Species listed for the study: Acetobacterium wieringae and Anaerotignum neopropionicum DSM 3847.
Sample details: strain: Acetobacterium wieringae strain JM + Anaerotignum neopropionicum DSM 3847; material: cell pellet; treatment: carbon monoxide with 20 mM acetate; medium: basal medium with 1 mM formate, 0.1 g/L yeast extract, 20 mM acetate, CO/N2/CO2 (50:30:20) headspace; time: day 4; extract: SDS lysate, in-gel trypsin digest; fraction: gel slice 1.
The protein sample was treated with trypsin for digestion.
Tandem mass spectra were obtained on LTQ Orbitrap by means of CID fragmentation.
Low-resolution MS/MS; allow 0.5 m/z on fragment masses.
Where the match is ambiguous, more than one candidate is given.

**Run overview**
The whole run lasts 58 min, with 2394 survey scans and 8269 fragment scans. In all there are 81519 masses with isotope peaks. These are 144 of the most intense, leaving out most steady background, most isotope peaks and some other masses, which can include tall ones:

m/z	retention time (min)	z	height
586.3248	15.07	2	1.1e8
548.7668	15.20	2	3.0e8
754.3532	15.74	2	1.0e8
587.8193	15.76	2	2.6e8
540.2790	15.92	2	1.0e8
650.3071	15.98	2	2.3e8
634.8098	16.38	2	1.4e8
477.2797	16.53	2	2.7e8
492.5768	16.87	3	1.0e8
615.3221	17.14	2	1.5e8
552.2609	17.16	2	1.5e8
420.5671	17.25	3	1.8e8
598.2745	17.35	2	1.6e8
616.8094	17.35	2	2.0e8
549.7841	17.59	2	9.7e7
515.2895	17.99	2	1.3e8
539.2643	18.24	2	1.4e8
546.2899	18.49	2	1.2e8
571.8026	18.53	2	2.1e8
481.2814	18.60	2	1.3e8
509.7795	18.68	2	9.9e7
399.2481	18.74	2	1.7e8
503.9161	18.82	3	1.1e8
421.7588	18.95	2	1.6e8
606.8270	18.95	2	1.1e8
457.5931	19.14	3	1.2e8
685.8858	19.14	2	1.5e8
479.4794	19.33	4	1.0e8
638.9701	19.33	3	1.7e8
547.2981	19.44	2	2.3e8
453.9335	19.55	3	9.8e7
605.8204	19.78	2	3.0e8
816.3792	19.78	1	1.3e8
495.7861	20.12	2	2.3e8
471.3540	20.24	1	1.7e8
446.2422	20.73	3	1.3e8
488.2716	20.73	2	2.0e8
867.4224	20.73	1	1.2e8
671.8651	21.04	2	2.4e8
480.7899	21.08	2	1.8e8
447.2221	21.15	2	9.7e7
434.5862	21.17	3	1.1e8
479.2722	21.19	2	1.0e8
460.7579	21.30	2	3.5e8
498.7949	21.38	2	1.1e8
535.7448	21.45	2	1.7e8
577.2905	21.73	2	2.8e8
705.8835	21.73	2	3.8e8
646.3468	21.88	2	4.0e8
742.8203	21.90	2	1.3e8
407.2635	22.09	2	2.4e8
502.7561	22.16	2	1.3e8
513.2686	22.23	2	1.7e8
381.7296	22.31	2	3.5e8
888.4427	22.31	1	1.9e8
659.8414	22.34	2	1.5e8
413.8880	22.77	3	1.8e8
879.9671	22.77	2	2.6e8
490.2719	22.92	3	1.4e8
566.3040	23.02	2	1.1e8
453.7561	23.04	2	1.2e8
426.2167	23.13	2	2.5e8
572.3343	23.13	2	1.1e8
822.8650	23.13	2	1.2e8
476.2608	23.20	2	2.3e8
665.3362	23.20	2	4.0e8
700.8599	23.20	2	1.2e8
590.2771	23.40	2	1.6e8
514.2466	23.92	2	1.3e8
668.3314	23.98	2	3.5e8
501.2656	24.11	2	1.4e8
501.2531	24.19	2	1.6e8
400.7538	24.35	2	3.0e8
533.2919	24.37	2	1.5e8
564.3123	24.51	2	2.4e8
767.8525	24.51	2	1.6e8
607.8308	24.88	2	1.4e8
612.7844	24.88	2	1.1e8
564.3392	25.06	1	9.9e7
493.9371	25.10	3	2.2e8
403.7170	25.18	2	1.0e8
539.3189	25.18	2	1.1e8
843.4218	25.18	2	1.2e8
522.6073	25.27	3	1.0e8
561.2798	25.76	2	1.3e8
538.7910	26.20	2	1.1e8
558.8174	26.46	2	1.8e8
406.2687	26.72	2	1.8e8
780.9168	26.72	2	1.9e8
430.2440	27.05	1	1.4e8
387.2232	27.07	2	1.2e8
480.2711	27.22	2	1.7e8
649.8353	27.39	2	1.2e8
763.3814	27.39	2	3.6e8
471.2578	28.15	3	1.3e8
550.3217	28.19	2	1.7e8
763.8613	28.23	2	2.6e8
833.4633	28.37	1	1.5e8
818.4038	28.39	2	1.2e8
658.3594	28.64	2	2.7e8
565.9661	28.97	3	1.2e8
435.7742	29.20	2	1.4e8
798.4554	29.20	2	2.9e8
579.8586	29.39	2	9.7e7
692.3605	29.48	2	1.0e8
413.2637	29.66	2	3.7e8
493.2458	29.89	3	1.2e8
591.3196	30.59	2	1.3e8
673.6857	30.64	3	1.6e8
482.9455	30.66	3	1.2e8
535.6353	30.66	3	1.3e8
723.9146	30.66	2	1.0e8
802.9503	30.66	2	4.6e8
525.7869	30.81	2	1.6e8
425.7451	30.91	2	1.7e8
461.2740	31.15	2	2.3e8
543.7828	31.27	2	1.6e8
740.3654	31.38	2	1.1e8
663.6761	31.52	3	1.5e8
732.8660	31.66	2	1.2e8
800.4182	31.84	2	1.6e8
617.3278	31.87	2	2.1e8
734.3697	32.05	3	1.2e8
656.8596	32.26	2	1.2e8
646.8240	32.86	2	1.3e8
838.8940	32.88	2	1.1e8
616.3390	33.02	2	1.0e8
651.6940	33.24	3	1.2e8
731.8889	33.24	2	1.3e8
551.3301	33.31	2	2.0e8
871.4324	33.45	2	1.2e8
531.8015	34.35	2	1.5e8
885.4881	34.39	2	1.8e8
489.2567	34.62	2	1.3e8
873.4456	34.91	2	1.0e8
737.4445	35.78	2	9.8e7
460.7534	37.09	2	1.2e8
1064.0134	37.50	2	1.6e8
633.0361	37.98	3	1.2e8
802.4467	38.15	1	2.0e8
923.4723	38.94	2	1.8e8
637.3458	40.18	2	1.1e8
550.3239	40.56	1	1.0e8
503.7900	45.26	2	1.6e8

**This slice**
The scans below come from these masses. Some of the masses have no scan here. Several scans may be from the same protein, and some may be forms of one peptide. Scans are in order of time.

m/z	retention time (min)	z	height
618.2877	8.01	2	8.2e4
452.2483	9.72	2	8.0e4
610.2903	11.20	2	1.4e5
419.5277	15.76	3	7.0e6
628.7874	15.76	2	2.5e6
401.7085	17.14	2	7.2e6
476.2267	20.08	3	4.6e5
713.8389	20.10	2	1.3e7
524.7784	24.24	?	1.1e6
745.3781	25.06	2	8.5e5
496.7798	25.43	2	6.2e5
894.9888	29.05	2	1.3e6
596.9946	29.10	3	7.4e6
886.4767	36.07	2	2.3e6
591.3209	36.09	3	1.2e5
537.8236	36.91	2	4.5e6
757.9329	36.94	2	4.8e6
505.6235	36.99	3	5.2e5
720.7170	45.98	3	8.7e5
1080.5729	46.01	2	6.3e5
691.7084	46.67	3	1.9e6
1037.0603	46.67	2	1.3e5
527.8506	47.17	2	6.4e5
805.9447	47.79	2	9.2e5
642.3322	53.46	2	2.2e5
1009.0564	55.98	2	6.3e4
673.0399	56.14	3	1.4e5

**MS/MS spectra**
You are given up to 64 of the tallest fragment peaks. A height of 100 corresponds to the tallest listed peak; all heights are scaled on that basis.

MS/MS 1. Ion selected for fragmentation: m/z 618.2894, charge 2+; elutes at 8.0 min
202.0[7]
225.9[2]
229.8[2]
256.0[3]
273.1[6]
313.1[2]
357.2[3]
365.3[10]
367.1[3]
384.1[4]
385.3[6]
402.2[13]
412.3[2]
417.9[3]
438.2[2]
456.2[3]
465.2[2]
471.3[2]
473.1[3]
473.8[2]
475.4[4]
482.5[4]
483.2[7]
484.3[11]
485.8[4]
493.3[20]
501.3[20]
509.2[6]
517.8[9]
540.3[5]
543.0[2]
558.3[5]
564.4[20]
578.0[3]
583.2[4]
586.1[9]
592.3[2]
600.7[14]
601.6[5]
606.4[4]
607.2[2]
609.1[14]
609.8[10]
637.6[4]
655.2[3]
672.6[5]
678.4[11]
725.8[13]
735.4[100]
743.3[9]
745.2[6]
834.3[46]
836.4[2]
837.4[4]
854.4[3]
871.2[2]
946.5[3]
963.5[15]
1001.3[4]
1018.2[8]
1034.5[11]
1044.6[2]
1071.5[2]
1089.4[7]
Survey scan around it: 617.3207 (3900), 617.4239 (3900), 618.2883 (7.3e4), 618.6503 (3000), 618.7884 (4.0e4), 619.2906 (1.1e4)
Marked peaks:
365.3,y3 +M[Oxidation]AK
493.3,y4 +Q
564.4,y5 +A
678.4,y6 +N
735.4,y7 +G
834.3,y8 +V
417.9,y8++
963.5,y9 +E
1034.5,y10 +A
517.8,y10++
202.0,b2 +SN
273.1,b3 +A
402.2,b4 +E
501.3,b5 +V
558.3,b6 +G
743.3,b8 +NA
1018.2,b10 +QM[Oxidation]
1089.4,b11 +A
946.5,y9-NH3
256.0,b3-NH3
384.1,b4-H2O
385.3,b4-NH3
483.2,b5-H2O
484.3,b5-NH3
540.3,b6-H2O
854.4,b9-NH3
1071.5,b11-H2O
609.1,precursor-H2O++
Ranked matches:
* SNAEVGNAQM[Oxidation]AK - 0.99

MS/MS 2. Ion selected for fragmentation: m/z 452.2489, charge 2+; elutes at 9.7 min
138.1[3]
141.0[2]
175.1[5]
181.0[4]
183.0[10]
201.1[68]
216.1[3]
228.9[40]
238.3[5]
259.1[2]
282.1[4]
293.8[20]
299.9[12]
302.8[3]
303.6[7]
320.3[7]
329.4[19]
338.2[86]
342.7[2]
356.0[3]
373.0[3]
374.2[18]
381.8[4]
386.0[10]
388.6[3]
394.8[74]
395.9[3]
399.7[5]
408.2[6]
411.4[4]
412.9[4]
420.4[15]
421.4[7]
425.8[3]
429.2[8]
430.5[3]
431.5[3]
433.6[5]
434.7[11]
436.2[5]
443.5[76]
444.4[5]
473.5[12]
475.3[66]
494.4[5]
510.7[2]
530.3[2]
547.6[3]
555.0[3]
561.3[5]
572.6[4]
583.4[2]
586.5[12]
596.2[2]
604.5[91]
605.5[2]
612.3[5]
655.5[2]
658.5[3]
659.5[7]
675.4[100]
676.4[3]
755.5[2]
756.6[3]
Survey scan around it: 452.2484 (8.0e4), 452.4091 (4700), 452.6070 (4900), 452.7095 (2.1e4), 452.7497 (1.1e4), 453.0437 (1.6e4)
Marked peaks:
175.1,y1 +R
374.2,y3 +AK
475.3,y4 +T
604.5,y5 +E
675.4,y6 +A
338.2,y6++
394.8,y7++ +L
228.9,b2 +DL
299.9,b3 +A
429.2,b4 +E
530.3,b5 +T
293.8,y5-H2O++
329.4,y6-H2O++
386.0,y7-H2O++
282.1,b3-H2O
583.4,b6-H2O
201.1,a2
443.5,precursor-H2O++
605.5,y5 M+1
676.4,y6 M+1
Ranked matches:
* DLAETAKR - 0.99

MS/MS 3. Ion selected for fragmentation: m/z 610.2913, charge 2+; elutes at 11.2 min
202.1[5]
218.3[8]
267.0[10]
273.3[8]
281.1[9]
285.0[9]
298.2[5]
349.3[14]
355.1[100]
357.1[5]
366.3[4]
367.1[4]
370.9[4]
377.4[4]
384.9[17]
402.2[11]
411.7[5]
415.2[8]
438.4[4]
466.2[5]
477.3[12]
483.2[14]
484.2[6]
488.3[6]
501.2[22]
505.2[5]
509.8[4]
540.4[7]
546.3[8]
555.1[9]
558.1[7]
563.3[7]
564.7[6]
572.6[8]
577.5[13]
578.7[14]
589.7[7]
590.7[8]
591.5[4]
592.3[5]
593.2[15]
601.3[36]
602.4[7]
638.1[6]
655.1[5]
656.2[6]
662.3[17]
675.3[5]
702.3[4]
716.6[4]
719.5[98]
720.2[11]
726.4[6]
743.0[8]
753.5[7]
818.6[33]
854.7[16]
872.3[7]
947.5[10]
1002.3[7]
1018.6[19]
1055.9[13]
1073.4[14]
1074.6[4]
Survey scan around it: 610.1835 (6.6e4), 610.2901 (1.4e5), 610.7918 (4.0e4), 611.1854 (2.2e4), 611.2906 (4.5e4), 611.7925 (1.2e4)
Relative to scan 1, the neutral mass is about 16.00 Da lighter. Shared peaks include that scan's b2, b3, b4 and b5. Moved by the same mass: scan 1's b10 to 1002.3, b11 to 1073.4, y3 to 349.3, y4 to 477.3, y6 to 662.3.
Marked peaks:
218.3,y2 +AK
349.3,y3 +M
477.3,y4 +Q
662.3,y6 +NA
719.5,y7 +G
818.6,y8 +V
947.5,y9 +E
1018.6,y10 +A
509.8,y10++
202.1,b2 +SN
273.3,b3 +A
402.2,b4 +E
501.2,b5 +V
1002.3,b10
1073.4,b11 +A
483.2,b5-H2O
540.4,b6-H2O
726.4,b8-NH3
601.3,precursor-H2O++
Ranked matches:
* SNAEVGNAQMAK - 0.99

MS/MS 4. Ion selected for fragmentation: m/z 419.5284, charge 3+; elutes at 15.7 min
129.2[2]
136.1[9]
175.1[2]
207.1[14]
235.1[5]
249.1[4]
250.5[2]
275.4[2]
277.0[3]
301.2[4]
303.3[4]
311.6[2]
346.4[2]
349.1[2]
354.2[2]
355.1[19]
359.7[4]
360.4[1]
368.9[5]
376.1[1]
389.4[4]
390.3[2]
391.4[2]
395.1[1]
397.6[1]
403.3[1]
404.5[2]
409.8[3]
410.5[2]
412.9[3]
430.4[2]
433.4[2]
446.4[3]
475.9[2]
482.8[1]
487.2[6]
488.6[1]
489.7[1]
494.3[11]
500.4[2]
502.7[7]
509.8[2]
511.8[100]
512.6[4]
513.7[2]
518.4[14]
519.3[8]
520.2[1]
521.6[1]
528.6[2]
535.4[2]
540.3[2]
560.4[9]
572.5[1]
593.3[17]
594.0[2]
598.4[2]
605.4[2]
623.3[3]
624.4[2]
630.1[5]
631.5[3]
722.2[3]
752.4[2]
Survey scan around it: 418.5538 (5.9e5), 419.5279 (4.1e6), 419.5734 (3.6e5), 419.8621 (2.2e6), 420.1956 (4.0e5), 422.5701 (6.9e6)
Marked peaks:
430.4,y8++
511.8,y9++ +Y
593.3,y10++ +Y
235.1,b2 +AY
535.4,b4 +YH
207.1,a2
136.1,imm. Y
Ranked matches:
* AYYHGDFNAAK - 0.99

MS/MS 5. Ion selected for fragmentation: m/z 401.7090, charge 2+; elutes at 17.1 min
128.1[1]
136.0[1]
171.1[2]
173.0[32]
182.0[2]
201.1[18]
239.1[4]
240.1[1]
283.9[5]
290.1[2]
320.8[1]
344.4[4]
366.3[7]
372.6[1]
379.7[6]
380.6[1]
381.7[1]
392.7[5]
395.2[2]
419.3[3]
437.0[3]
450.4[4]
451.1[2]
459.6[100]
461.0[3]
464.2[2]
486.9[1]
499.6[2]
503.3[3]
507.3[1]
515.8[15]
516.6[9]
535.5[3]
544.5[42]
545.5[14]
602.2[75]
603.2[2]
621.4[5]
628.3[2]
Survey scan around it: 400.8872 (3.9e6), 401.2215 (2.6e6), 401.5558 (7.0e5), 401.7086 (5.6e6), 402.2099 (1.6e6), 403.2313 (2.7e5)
Marked peaks: no ion series assigned
Ranked matches: unidentified

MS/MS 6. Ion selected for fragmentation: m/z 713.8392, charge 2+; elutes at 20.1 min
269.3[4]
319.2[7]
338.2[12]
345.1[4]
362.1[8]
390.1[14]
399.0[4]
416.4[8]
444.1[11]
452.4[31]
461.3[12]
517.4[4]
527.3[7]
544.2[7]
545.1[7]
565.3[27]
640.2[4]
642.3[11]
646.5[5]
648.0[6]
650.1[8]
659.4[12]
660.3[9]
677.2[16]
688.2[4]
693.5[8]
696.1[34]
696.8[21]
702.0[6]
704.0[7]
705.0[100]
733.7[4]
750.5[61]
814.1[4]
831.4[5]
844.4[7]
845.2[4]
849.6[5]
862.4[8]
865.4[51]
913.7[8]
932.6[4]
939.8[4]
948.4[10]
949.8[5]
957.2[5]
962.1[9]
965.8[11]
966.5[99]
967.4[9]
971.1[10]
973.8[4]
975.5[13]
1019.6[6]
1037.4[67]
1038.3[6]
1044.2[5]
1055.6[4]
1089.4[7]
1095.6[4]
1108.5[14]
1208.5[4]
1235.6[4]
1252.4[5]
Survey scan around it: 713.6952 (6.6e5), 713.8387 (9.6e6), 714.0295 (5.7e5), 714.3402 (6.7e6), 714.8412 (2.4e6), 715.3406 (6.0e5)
Marked peaks:
338.2,y2 +YR
452.4,y3 +N
565.3,y4 +L
693.5,y5 +Q
750.5,y6 +G
865.4,y7 +D
966.5,y8 +T
1037.4,y9 +A
1108.5,y10 +A
319.2,b3 +FGN
390.1,b4 +A
461.3,b5 +A
677.2,b7 +TD
862.4,b9 +GQ
975.5,b10 +L
1089.4,b11 +N
444.1,b5-NH3
544.2,b6-H2O
659.4,b7-H2O
844.4,b9-H2O
1235.6,b12-NH3
362.1,a4
705.0,precursor-H2O++
967.4,y8 M+1
1038.3,y9 M+1
Ranked matches:
* FGNAATDGQLNYR - 0.99

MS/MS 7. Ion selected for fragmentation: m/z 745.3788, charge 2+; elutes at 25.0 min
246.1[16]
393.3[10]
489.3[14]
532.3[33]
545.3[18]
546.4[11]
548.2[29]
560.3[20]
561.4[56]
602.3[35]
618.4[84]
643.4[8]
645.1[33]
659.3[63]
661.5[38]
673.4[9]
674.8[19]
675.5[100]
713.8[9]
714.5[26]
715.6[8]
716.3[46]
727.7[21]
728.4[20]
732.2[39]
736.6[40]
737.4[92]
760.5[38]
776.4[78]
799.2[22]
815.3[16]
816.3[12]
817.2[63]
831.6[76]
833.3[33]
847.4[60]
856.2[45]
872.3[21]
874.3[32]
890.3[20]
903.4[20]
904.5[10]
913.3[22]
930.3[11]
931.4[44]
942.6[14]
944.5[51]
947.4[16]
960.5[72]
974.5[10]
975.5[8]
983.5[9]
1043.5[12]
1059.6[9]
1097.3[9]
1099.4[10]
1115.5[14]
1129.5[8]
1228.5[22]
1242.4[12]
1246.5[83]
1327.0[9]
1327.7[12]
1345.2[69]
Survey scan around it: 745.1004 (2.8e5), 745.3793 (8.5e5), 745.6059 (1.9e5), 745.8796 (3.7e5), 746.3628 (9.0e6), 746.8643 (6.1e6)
Marked peaks:
489.3,y4
560.3,y5 +A
673.4,y6 +I
903.4,y8 +TE
974.5,y9 +A
817.2,b8
930.3,b9 +I
1129.5,b11 +AQ
1242.4,b12 +I
799.2,b8-H2O
913.3,b9-NH3
983.5,b10-H2O
736.6,precursor-H2O++
904.5,y8 M+1
Ranked matches:
* ASNDQATEIAQITK - 0.90

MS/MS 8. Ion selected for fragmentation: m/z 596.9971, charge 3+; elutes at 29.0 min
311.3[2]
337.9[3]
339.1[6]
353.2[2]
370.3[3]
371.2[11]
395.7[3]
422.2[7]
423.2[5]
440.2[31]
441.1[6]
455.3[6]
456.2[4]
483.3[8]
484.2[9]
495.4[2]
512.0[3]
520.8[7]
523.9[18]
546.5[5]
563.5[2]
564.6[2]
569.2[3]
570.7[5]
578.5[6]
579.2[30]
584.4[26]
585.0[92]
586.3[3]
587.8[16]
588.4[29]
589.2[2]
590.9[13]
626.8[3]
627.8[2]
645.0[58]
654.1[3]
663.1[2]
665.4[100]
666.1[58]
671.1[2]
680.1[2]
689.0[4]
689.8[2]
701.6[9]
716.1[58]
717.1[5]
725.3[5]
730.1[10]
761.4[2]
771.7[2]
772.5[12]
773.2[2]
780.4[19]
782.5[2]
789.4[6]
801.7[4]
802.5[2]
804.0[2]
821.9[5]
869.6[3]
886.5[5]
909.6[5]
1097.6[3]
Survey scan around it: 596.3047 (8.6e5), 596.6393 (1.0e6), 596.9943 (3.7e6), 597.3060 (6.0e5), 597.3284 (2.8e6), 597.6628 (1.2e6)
Marked peaks:
789.4,y8
495.4,y10++ +SI
523.9,y11++ +G
588.4,y12++ +E
645.0,y13++ +I
701.6,y14++ +L
730.1,y15++ +G
780.4,y16++ +T
371.2,b4-NH3
484.2,b5-NH3
590.9,precursor-H2O+++
Ranked matches:
* QTTGLIEGSIDKVAAGTK - 0.99

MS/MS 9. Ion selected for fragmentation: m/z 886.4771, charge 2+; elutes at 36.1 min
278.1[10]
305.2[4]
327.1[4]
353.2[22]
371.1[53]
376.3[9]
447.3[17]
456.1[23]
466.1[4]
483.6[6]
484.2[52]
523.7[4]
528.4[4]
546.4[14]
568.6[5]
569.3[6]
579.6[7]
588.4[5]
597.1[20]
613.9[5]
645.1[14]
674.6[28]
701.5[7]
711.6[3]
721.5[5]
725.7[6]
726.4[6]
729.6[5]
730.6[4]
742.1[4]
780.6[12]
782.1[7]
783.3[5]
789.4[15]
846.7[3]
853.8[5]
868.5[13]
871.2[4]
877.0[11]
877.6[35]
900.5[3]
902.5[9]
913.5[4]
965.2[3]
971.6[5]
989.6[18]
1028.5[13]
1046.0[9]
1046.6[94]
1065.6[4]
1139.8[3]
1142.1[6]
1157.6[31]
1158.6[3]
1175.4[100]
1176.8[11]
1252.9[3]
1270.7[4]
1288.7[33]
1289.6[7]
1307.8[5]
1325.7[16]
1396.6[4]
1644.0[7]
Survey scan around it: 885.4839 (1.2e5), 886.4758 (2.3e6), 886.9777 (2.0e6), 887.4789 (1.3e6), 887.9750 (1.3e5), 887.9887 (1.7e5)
Relative to scan 8, the neutral mass is about 17.03 Da lighter. The peaks in common include that scan's y8, y11++, y12++, y13++, y14++ and y16++.
Marked peaks:
305.2,y3 +GTK
376.3,y4 +A
447.3,y5 +A
546.4,y6 +V
674.6,y7 +K
789.4,y8 +D
902.5,y9 +I
989.6,y10 +S
1046.6,y11 +G
523.7,y11++
1175.4,y12 +E
588.4,y12++
1288.7,y13 +I
645.1,y13++
701.5,y14++ +L
780.6,y16++ +TG
371.1,b4
484.2,b5 +L
726.4,b7 +IE
783.3,b8 +G
1325.7,b13
1396.6,b14 +A
528.4,y6-H2O
971.6,y10-H2O
1028.5,y11-H2O
1157.6,y12-H2O
1270.7,y13-H2O
1644.0,y17-NH3
353.2,b4-H2O
466.1,b5-H2O
1307.8,b13-H2O
456.1,a5
569.3,a6
877.6,precursor-H2O++
1289.6,y13 M+1
Ranked matches:
* [Gln->pyro-Glu]-QTTGLIEGSIDKVAAGTK - 0.99

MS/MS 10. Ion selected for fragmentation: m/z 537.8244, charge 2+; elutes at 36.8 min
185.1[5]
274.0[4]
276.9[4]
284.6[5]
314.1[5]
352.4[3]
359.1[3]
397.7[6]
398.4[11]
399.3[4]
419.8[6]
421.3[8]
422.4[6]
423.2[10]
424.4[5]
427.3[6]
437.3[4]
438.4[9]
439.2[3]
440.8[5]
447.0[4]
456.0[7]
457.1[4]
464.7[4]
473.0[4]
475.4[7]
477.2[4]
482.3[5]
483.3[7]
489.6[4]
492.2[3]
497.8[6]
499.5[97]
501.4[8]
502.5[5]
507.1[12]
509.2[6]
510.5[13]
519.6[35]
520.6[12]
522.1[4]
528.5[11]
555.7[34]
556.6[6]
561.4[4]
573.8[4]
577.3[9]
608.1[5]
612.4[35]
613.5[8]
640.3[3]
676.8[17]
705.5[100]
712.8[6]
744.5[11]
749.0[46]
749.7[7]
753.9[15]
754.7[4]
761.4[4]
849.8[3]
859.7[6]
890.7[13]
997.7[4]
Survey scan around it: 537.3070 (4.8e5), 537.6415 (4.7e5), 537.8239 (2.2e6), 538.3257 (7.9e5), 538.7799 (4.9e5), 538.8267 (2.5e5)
Marked peaks:
421.3,y3 +HHK
890.7,y7
427.3,b4
555.7,b5 +K
556.6,b5 M+1
Ranked matches:
* ALIEKVHHK - 0.65
* ALEISTLLSK - 0.05
Different peptides fit this precursor.

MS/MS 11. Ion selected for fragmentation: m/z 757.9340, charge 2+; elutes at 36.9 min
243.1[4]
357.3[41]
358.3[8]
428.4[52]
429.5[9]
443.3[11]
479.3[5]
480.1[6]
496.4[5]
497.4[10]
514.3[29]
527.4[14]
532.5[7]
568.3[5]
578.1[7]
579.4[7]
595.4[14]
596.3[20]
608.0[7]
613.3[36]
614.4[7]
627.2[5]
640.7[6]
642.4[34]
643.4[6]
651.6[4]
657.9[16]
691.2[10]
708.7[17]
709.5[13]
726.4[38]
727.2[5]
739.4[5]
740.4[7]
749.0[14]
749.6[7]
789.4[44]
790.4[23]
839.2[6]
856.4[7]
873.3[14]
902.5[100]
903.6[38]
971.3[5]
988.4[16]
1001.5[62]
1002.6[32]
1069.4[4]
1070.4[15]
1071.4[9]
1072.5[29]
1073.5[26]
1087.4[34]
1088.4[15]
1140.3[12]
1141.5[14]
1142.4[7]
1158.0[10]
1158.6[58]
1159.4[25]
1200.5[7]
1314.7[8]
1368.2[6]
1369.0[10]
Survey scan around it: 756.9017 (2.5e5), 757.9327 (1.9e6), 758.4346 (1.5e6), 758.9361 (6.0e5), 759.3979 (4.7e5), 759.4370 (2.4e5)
Marked peaks:
357.3,y3 +PIK
428.4,y4 +A
527.4,y5 +V
642.4,y6 +D
789.4,y7 +F
902.5,y8 +I
1001.5,y9 +V
1072.5,y10 +A
1200.5,y11 +Q
1314.7,y12 +N
657.9,y12++
708.7,y13++ +T
443.3,b4
514.3,b5 +A
613.3,b6 +V
726.4,b7 +I
873.3,b8 +F
988.4,b9 +D
1087.4,b10 +V
1158.6,b11 +A
243.1,y2-NH3
595.4,b6-H2O
596.3,b6-NH3
856.4,b8-NH3
971.3,b9-NH3
1069.4,b10-H2O
1070.4,b10-NH3
1141.5,b11-NH3
749.0,precursor-H2O++
358.3,y3 M+1
429.5,y4 M+1
614.4,b6 M+1
643.4,y6 M+1
727.2,b7 M+1
790.4,y7 M+1
903.6,y8 M+1
1002.6,y9 M+1
1071.4,b10-NH3 M+1
1088.4,b10 M+1
1142.4,b11-NH3 M+1
1159.4,b11 M+1
Ranked matches:
* VTNQAVIFDVAPIK - 0.99

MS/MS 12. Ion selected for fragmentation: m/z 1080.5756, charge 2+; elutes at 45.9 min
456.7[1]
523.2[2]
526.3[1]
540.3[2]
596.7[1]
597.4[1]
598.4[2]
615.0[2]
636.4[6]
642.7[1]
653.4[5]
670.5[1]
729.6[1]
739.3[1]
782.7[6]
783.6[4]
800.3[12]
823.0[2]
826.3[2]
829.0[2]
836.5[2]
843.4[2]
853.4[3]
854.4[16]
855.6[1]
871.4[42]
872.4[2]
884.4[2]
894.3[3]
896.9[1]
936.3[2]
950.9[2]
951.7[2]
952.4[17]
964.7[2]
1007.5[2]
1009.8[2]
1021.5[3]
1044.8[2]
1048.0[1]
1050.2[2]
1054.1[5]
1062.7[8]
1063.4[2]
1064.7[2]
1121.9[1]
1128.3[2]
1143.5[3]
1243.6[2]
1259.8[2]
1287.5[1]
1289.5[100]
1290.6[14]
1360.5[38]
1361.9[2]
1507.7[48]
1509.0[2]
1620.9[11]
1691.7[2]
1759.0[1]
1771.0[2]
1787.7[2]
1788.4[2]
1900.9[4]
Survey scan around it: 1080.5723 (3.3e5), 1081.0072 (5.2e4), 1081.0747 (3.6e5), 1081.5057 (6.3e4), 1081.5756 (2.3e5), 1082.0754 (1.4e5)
Marked peaks:
1021.5,y9
1289.5,y12 +PGN
1360.5,y13 +A
1507.7,y14 +F
1620.9,y15 +I
952.4,y18++ +PDA
653.4,b7
800.3,b8 +F
871.4,b9 +A
1787.7,b18
1900.9,b19 +I
853.4,b9-H2O
854.4,b9-NH3
855.6,b9-NH3 M+1
872.4,b9 M+1
1290.6,y12 M+1
Ranked matches:
* AANPDAIFAPGNFTESALIIK - 0.99

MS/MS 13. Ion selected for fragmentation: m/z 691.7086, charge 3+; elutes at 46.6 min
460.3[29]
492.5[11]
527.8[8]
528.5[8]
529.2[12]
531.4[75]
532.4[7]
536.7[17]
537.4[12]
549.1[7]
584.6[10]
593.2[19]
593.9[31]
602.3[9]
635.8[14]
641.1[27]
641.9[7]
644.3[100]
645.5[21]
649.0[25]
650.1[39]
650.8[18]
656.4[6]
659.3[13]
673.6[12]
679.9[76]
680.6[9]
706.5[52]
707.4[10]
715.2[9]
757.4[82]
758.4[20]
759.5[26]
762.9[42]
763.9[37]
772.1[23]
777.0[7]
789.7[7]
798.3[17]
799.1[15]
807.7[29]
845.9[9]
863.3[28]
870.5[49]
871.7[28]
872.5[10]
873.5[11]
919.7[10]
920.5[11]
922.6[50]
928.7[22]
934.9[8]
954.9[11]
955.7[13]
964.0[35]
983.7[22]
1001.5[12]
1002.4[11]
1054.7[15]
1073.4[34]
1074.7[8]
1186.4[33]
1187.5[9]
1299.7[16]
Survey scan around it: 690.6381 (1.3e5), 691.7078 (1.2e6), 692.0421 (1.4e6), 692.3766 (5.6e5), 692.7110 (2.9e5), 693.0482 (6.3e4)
Marked peaks:
460.3,y4
531.4,y5 +A
644.3,y6 +L
757.4,y7 +L
870.5,y8 +L
983.7,y9 +L
492.5,y9++
1054.7,y10 +A
527.8,y10++
649.0,y12++ +NK
706.5,y13++ +D
922.6,y17++
602.3,b11++
659.3,b12++ +L
715.2,b13++ +L
772.1,b14++ +L
807.7,b15++ +A
928.7,b17++ +EL
964.0,b18++ +A
529.2,b5-H2O
650.1,b12-H2O++
762.9,b14-H2O++
532.4,y5 M+1
645.5,y6 M+1
758.4,y7 M+1
871.7,y8 M+1
Ranked matches:
* QTSTEDDNKALLLLAELAK - 0.99

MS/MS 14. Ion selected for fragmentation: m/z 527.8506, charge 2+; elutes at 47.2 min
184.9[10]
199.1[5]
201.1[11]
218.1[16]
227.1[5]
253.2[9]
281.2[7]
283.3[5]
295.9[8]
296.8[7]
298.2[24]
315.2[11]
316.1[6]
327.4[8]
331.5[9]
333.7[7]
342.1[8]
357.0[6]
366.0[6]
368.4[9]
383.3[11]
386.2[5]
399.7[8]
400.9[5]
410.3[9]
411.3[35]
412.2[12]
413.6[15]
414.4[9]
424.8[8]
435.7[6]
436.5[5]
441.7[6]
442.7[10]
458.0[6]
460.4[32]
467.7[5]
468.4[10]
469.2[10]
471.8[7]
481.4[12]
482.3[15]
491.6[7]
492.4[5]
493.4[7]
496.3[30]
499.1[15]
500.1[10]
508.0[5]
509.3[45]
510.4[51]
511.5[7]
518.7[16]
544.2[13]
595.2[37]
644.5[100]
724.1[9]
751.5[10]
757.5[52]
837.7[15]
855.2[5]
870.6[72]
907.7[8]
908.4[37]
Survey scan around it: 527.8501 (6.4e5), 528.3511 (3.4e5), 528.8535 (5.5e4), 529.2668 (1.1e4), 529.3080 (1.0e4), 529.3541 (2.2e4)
Against scan 13, the neutral mass is about 1018.42 Da lighter. Shared peaks include scan 13's y4, y6, y7 and y8.
Marked peaks:
218.1,y2 +AK
460.4,y4 +EL
644.5,y6 +LA
757.5,y7 +L
870.6,y8 +L
435.7,y8++
184.9,b2 +AL
298.2,b3 +L
411.3,b4 +L
595.2,b6 +LA
837.7,b8 +EL
908.4,b9 +A
201.1,y2-NH3
383.3,a4
518.7,precursor-H2O++
412.2,b4 M+1
Ranked matches:
* ALLLLAELAK - 0.98

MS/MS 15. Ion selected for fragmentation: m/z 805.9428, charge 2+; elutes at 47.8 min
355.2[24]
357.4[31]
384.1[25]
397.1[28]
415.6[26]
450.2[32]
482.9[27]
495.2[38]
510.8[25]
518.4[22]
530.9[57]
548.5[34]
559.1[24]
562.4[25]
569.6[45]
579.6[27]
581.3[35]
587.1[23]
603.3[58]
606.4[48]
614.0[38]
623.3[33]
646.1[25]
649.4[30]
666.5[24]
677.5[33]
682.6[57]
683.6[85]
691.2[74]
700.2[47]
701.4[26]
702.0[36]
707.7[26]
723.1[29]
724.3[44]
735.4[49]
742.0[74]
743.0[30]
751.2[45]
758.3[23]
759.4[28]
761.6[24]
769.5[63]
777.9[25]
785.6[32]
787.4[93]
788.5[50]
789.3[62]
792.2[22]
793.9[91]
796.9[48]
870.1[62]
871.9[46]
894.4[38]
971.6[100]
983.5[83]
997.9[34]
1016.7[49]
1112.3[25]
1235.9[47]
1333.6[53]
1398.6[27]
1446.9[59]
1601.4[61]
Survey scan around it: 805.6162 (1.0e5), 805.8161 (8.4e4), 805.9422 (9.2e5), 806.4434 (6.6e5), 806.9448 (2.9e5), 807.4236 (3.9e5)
Marked peaks:
569.6,y5
682.6,y6 +L
769.5,y7 +S
971.6,y9 +TT
1398.6,y13
700.2,y13++
796.9,precursor-H2O++
Ranked matches:
* LVINSITTSLSGFMK - 0.70

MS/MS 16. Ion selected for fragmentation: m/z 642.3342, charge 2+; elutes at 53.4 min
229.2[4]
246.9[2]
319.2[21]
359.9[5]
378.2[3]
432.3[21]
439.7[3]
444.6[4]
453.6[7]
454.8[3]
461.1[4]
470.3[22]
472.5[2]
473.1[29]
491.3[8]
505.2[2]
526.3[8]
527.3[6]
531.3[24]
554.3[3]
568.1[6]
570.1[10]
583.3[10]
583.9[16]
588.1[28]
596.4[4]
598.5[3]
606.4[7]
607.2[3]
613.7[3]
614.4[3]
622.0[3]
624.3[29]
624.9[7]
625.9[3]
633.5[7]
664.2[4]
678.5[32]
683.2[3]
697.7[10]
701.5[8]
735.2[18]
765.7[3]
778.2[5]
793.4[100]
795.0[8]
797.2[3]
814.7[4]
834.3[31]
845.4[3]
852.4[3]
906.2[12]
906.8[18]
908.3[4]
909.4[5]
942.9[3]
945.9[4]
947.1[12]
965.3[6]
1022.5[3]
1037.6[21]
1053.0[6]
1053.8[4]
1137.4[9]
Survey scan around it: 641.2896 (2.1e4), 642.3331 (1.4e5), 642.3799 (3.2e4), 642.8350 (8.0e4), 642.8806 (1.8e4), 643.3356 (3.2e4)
Marked peaks:
319.2,y3 +GDK
432.3,y4 +L
531.3,y5 +V
678.5,y6 +F
793.4,y7 +D
378.2,b3 +ETF
491.3,b4 +I
606.4,b5 +D
852.4,b7 +FV
1022.5,b9 +LG
1137.4,b10 +D
473.1,b4-H2O
588.1,b5-H2O
735.2,b6-H2O
834.3,b7-H2O
Ranked matches:
* ETFIDFVLGDK - 0.99

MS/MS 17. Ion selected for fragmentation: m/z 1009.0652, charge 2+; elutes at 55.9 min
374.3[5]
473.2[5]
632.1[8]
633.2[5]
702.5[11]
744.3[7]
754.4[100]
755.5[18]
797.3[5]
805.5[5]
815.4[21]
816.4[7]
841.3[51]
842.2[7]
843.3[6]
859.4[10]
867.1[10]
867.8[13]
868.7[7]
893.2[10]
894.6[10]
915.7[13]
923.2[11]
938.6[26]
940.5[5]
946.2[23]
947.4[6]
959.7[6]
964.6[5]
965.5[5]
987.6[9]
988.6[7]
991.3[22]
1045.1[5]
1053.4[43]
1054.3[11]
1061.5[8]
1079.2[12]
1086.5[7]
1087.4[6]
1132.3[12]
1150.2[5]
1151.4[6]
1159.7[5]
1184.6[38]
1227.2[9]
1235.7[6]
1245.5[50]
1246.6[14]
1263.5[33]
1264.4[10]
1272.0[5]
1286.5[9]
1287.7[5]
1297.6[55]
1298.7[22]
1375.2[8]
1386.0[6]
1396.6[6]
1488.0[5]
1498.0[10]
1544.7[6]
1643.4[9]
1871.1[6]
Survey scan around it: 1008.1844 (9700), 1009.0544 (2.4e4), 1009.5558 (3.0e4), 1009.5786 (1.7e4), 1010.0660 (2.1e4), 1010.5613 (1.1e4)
Marked peaks:
374.3,y4
473.2,y5 +V
754.4,y8 +PAL
938.6,y10 +AI
1053.4,y11 +D
1184.6,y12 +M
1297.6,y13 +L
1396.6,y14 +V
1498.0,y15 +T
841.3,y17++ +PS
923.2,y18++ +Y
1079.2,b10
1263.5,b12 +AI
1544.7,b15 +PAL
1871.1,b19
815.4,b8-H2O
946.2,b9-H2O
1061.5,b10-H2O
1132.3,b11-H2O
1245.5,b12-H2O
805.5,a8
1235.7,a12
755.5,y8 M+1
816.4,b8-H2O M+1
947.4,b9-H2O M+1
1054.3,y11 M+1
1246.6,b12-H2O M+1
1264.4,b12 M+1
1298.7,y13 M+1
Ranked matches:
* ATYPSTVLMDAIPALVAGVK - 0.90

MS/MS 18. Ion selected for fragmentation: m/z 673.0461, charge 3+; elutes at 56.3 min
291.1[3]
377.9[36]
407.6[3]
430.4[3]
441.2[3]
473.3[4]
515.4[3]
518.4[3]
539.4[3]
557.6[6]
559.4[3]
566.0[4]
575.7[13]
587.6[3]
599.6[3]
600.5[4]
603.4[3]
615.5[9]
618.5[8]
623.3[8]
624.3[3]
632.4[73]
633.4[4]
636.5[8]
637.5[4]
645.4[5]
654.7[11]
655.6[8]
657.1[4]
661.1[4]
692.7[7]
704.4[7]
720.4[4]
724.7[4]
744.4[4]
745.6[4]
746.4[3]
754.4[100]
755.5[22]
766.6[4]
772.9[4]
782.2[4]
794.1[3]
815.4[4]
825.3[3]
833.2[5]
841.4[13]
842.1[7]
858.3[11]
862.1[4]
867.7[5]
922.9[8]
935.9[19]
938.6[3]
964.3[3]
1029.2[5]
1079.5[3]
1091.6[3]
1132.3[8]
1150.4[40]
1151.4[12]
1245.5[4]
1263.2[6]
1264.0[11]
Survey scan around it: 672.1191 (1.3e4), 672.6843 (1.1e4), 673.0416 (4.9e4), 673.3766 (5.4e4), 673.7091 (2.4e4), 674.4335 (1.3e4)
The same neutral mass as scan 17, at another charge and at about the same time. The peaks in common include scan 17's b10, y5, y8, y10, y17++ and y18++.
Marked peaks:
473.3,y5
754.4,y8 +PAL
377.9,y8++
938.6,y10 +AI
841.4,y17++
922.9,y18++ +Y
720.4,b7
833.2,b8 +L
964.3,b9 +M
1079.5,b10 +D
1150.4,b11 +A
575.7,b11++
632.4,b12++ +I
772.9,b15++ +PAL
858.3,b17++ +VA
935.9,b19++ +GV
815.4,b8-H2O
1245.5,b12-H2O
623.3,b12-H2O++
755.5,y8 M+1
1151.4,b11 M+1
Ranked matches:
* ATYPSTVLMDAIPALVAGVK - 0.90

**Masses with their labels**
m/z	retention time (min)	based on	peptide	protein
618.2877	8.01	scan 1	SNAEVGNAQM[Oxidation]AK	HAMP domain-containing protein (A0A5D0WW27)
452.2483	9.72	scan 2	DLAETAKR	HAMP domain-containing protein (A0A5D0WW27)
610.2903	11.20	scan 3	SNAEVGNAQMAK	HAMP domain-containing protein (A0A5D0WW27)
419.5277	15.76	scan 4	AYYHGDFNAAK	HAMP domain-containing protein (A0A5D0WW27)
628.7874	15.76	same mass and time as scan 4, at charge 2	AYYHGDFNAAK	HAMP domain-containing protein (A0A5D0WW27)
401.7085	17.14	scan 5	not assigned	-
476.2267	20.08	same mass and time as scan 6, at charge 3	FGNAATDGQLNYR	HAMP domain-containing protein (A0A5D0WW27)
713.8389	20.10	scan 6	FGNAATDGQLNYR	HAMP domain-containing protein (A0A5D0WW27)
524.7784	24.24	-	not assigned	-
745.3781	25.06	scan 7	ASNDQATEIAQITK	HAMP domain-containing protein (A0A5D0WW27)
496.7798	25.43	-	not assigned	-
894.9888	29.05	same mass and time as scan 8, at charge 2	QTTGLIEGSIDKVAAGTK	HAMP domain-containing protein (A0A5D0WW27)
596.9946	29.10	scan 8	QTTGLIEGSIDKVAAGTK	HAMP domain-containing protein (A0A5D0WW27)
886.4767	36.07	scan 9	[Gln->pyro-Glu]-QTTGLIEGSIDKVAAGTK	HAMP domain-containing protein (A0A5D0WW27)
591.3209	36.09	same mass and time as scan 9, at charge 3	[Gln->pyro-Glu]-QTTGLIEGSIDKVAAGTK	HAMP domain-containing protein (A0A5D0WW27)
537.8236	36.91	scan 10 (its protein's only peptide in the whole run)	ALIEKVHHK (uncertain)	Uncharacterized protein (A0ABY6HJS8), if the peptide is right (rests on one peptide)
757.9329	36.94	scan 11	VTNQAVIFDVAPIK	HAMP domain-containing protein (A0A5D0WW27)
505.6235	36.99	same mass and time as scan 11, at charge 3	VTNQAVIFDVAPIK	HAMP domain-containing protein (A0A5D0WW27)
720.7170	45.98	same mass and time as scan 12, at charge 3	AANPDAIFAPGNFTESALIIK	ABC transporter substrate-binding protein (A0A1F2PH00)
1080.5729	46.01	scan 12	AANPDAIFAPGNFTESALIIK	ABC transporter substrate-binding protein (A0A1F2PH00)
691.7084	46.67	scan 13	QTSTEDDNKALLLLAELAK	HAMP domain-containing protein (A0A5D0WW27)
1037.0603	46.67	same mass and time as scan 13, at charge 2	QTSTEDDNKALLLLAELAK	HAMP domain-containing protein (A0A5D0WW27)
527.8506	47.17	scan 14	ALLLLAELAK	HAMP domain-containing protein (A0A5D0WW27)
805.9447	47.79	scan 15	LVINSITTSLSGFMK (uncertain)	HAMP domain-containing protein (A0A5D0WW27), if the peptide is right
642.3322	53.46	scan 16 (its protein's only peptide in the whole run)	ETFIDFVLGDK	Glycoside hydrolase family 13 protein (A0A5D0WLH0) (rests on one peptide)
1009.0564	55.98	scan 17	ATYPSTVLMDAIPALVAGVK	hisD
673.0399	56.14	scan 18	ATYPSTVLMDAIPALVAGVK	hisD

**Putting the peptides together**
- Scans 1, 2, 3, 4, 6, 7, 8, 9, 11, 13 and 14: 9 peptides of HAMP domain-containing protein (FXB42_02620, A0A5D0WW27). These scans cover residues 153-160, 200-212, 485-495, 577-588, 658-675, 704-717, 764-782 and 854-867 of its 884 residues. Scan 15 may belong here too.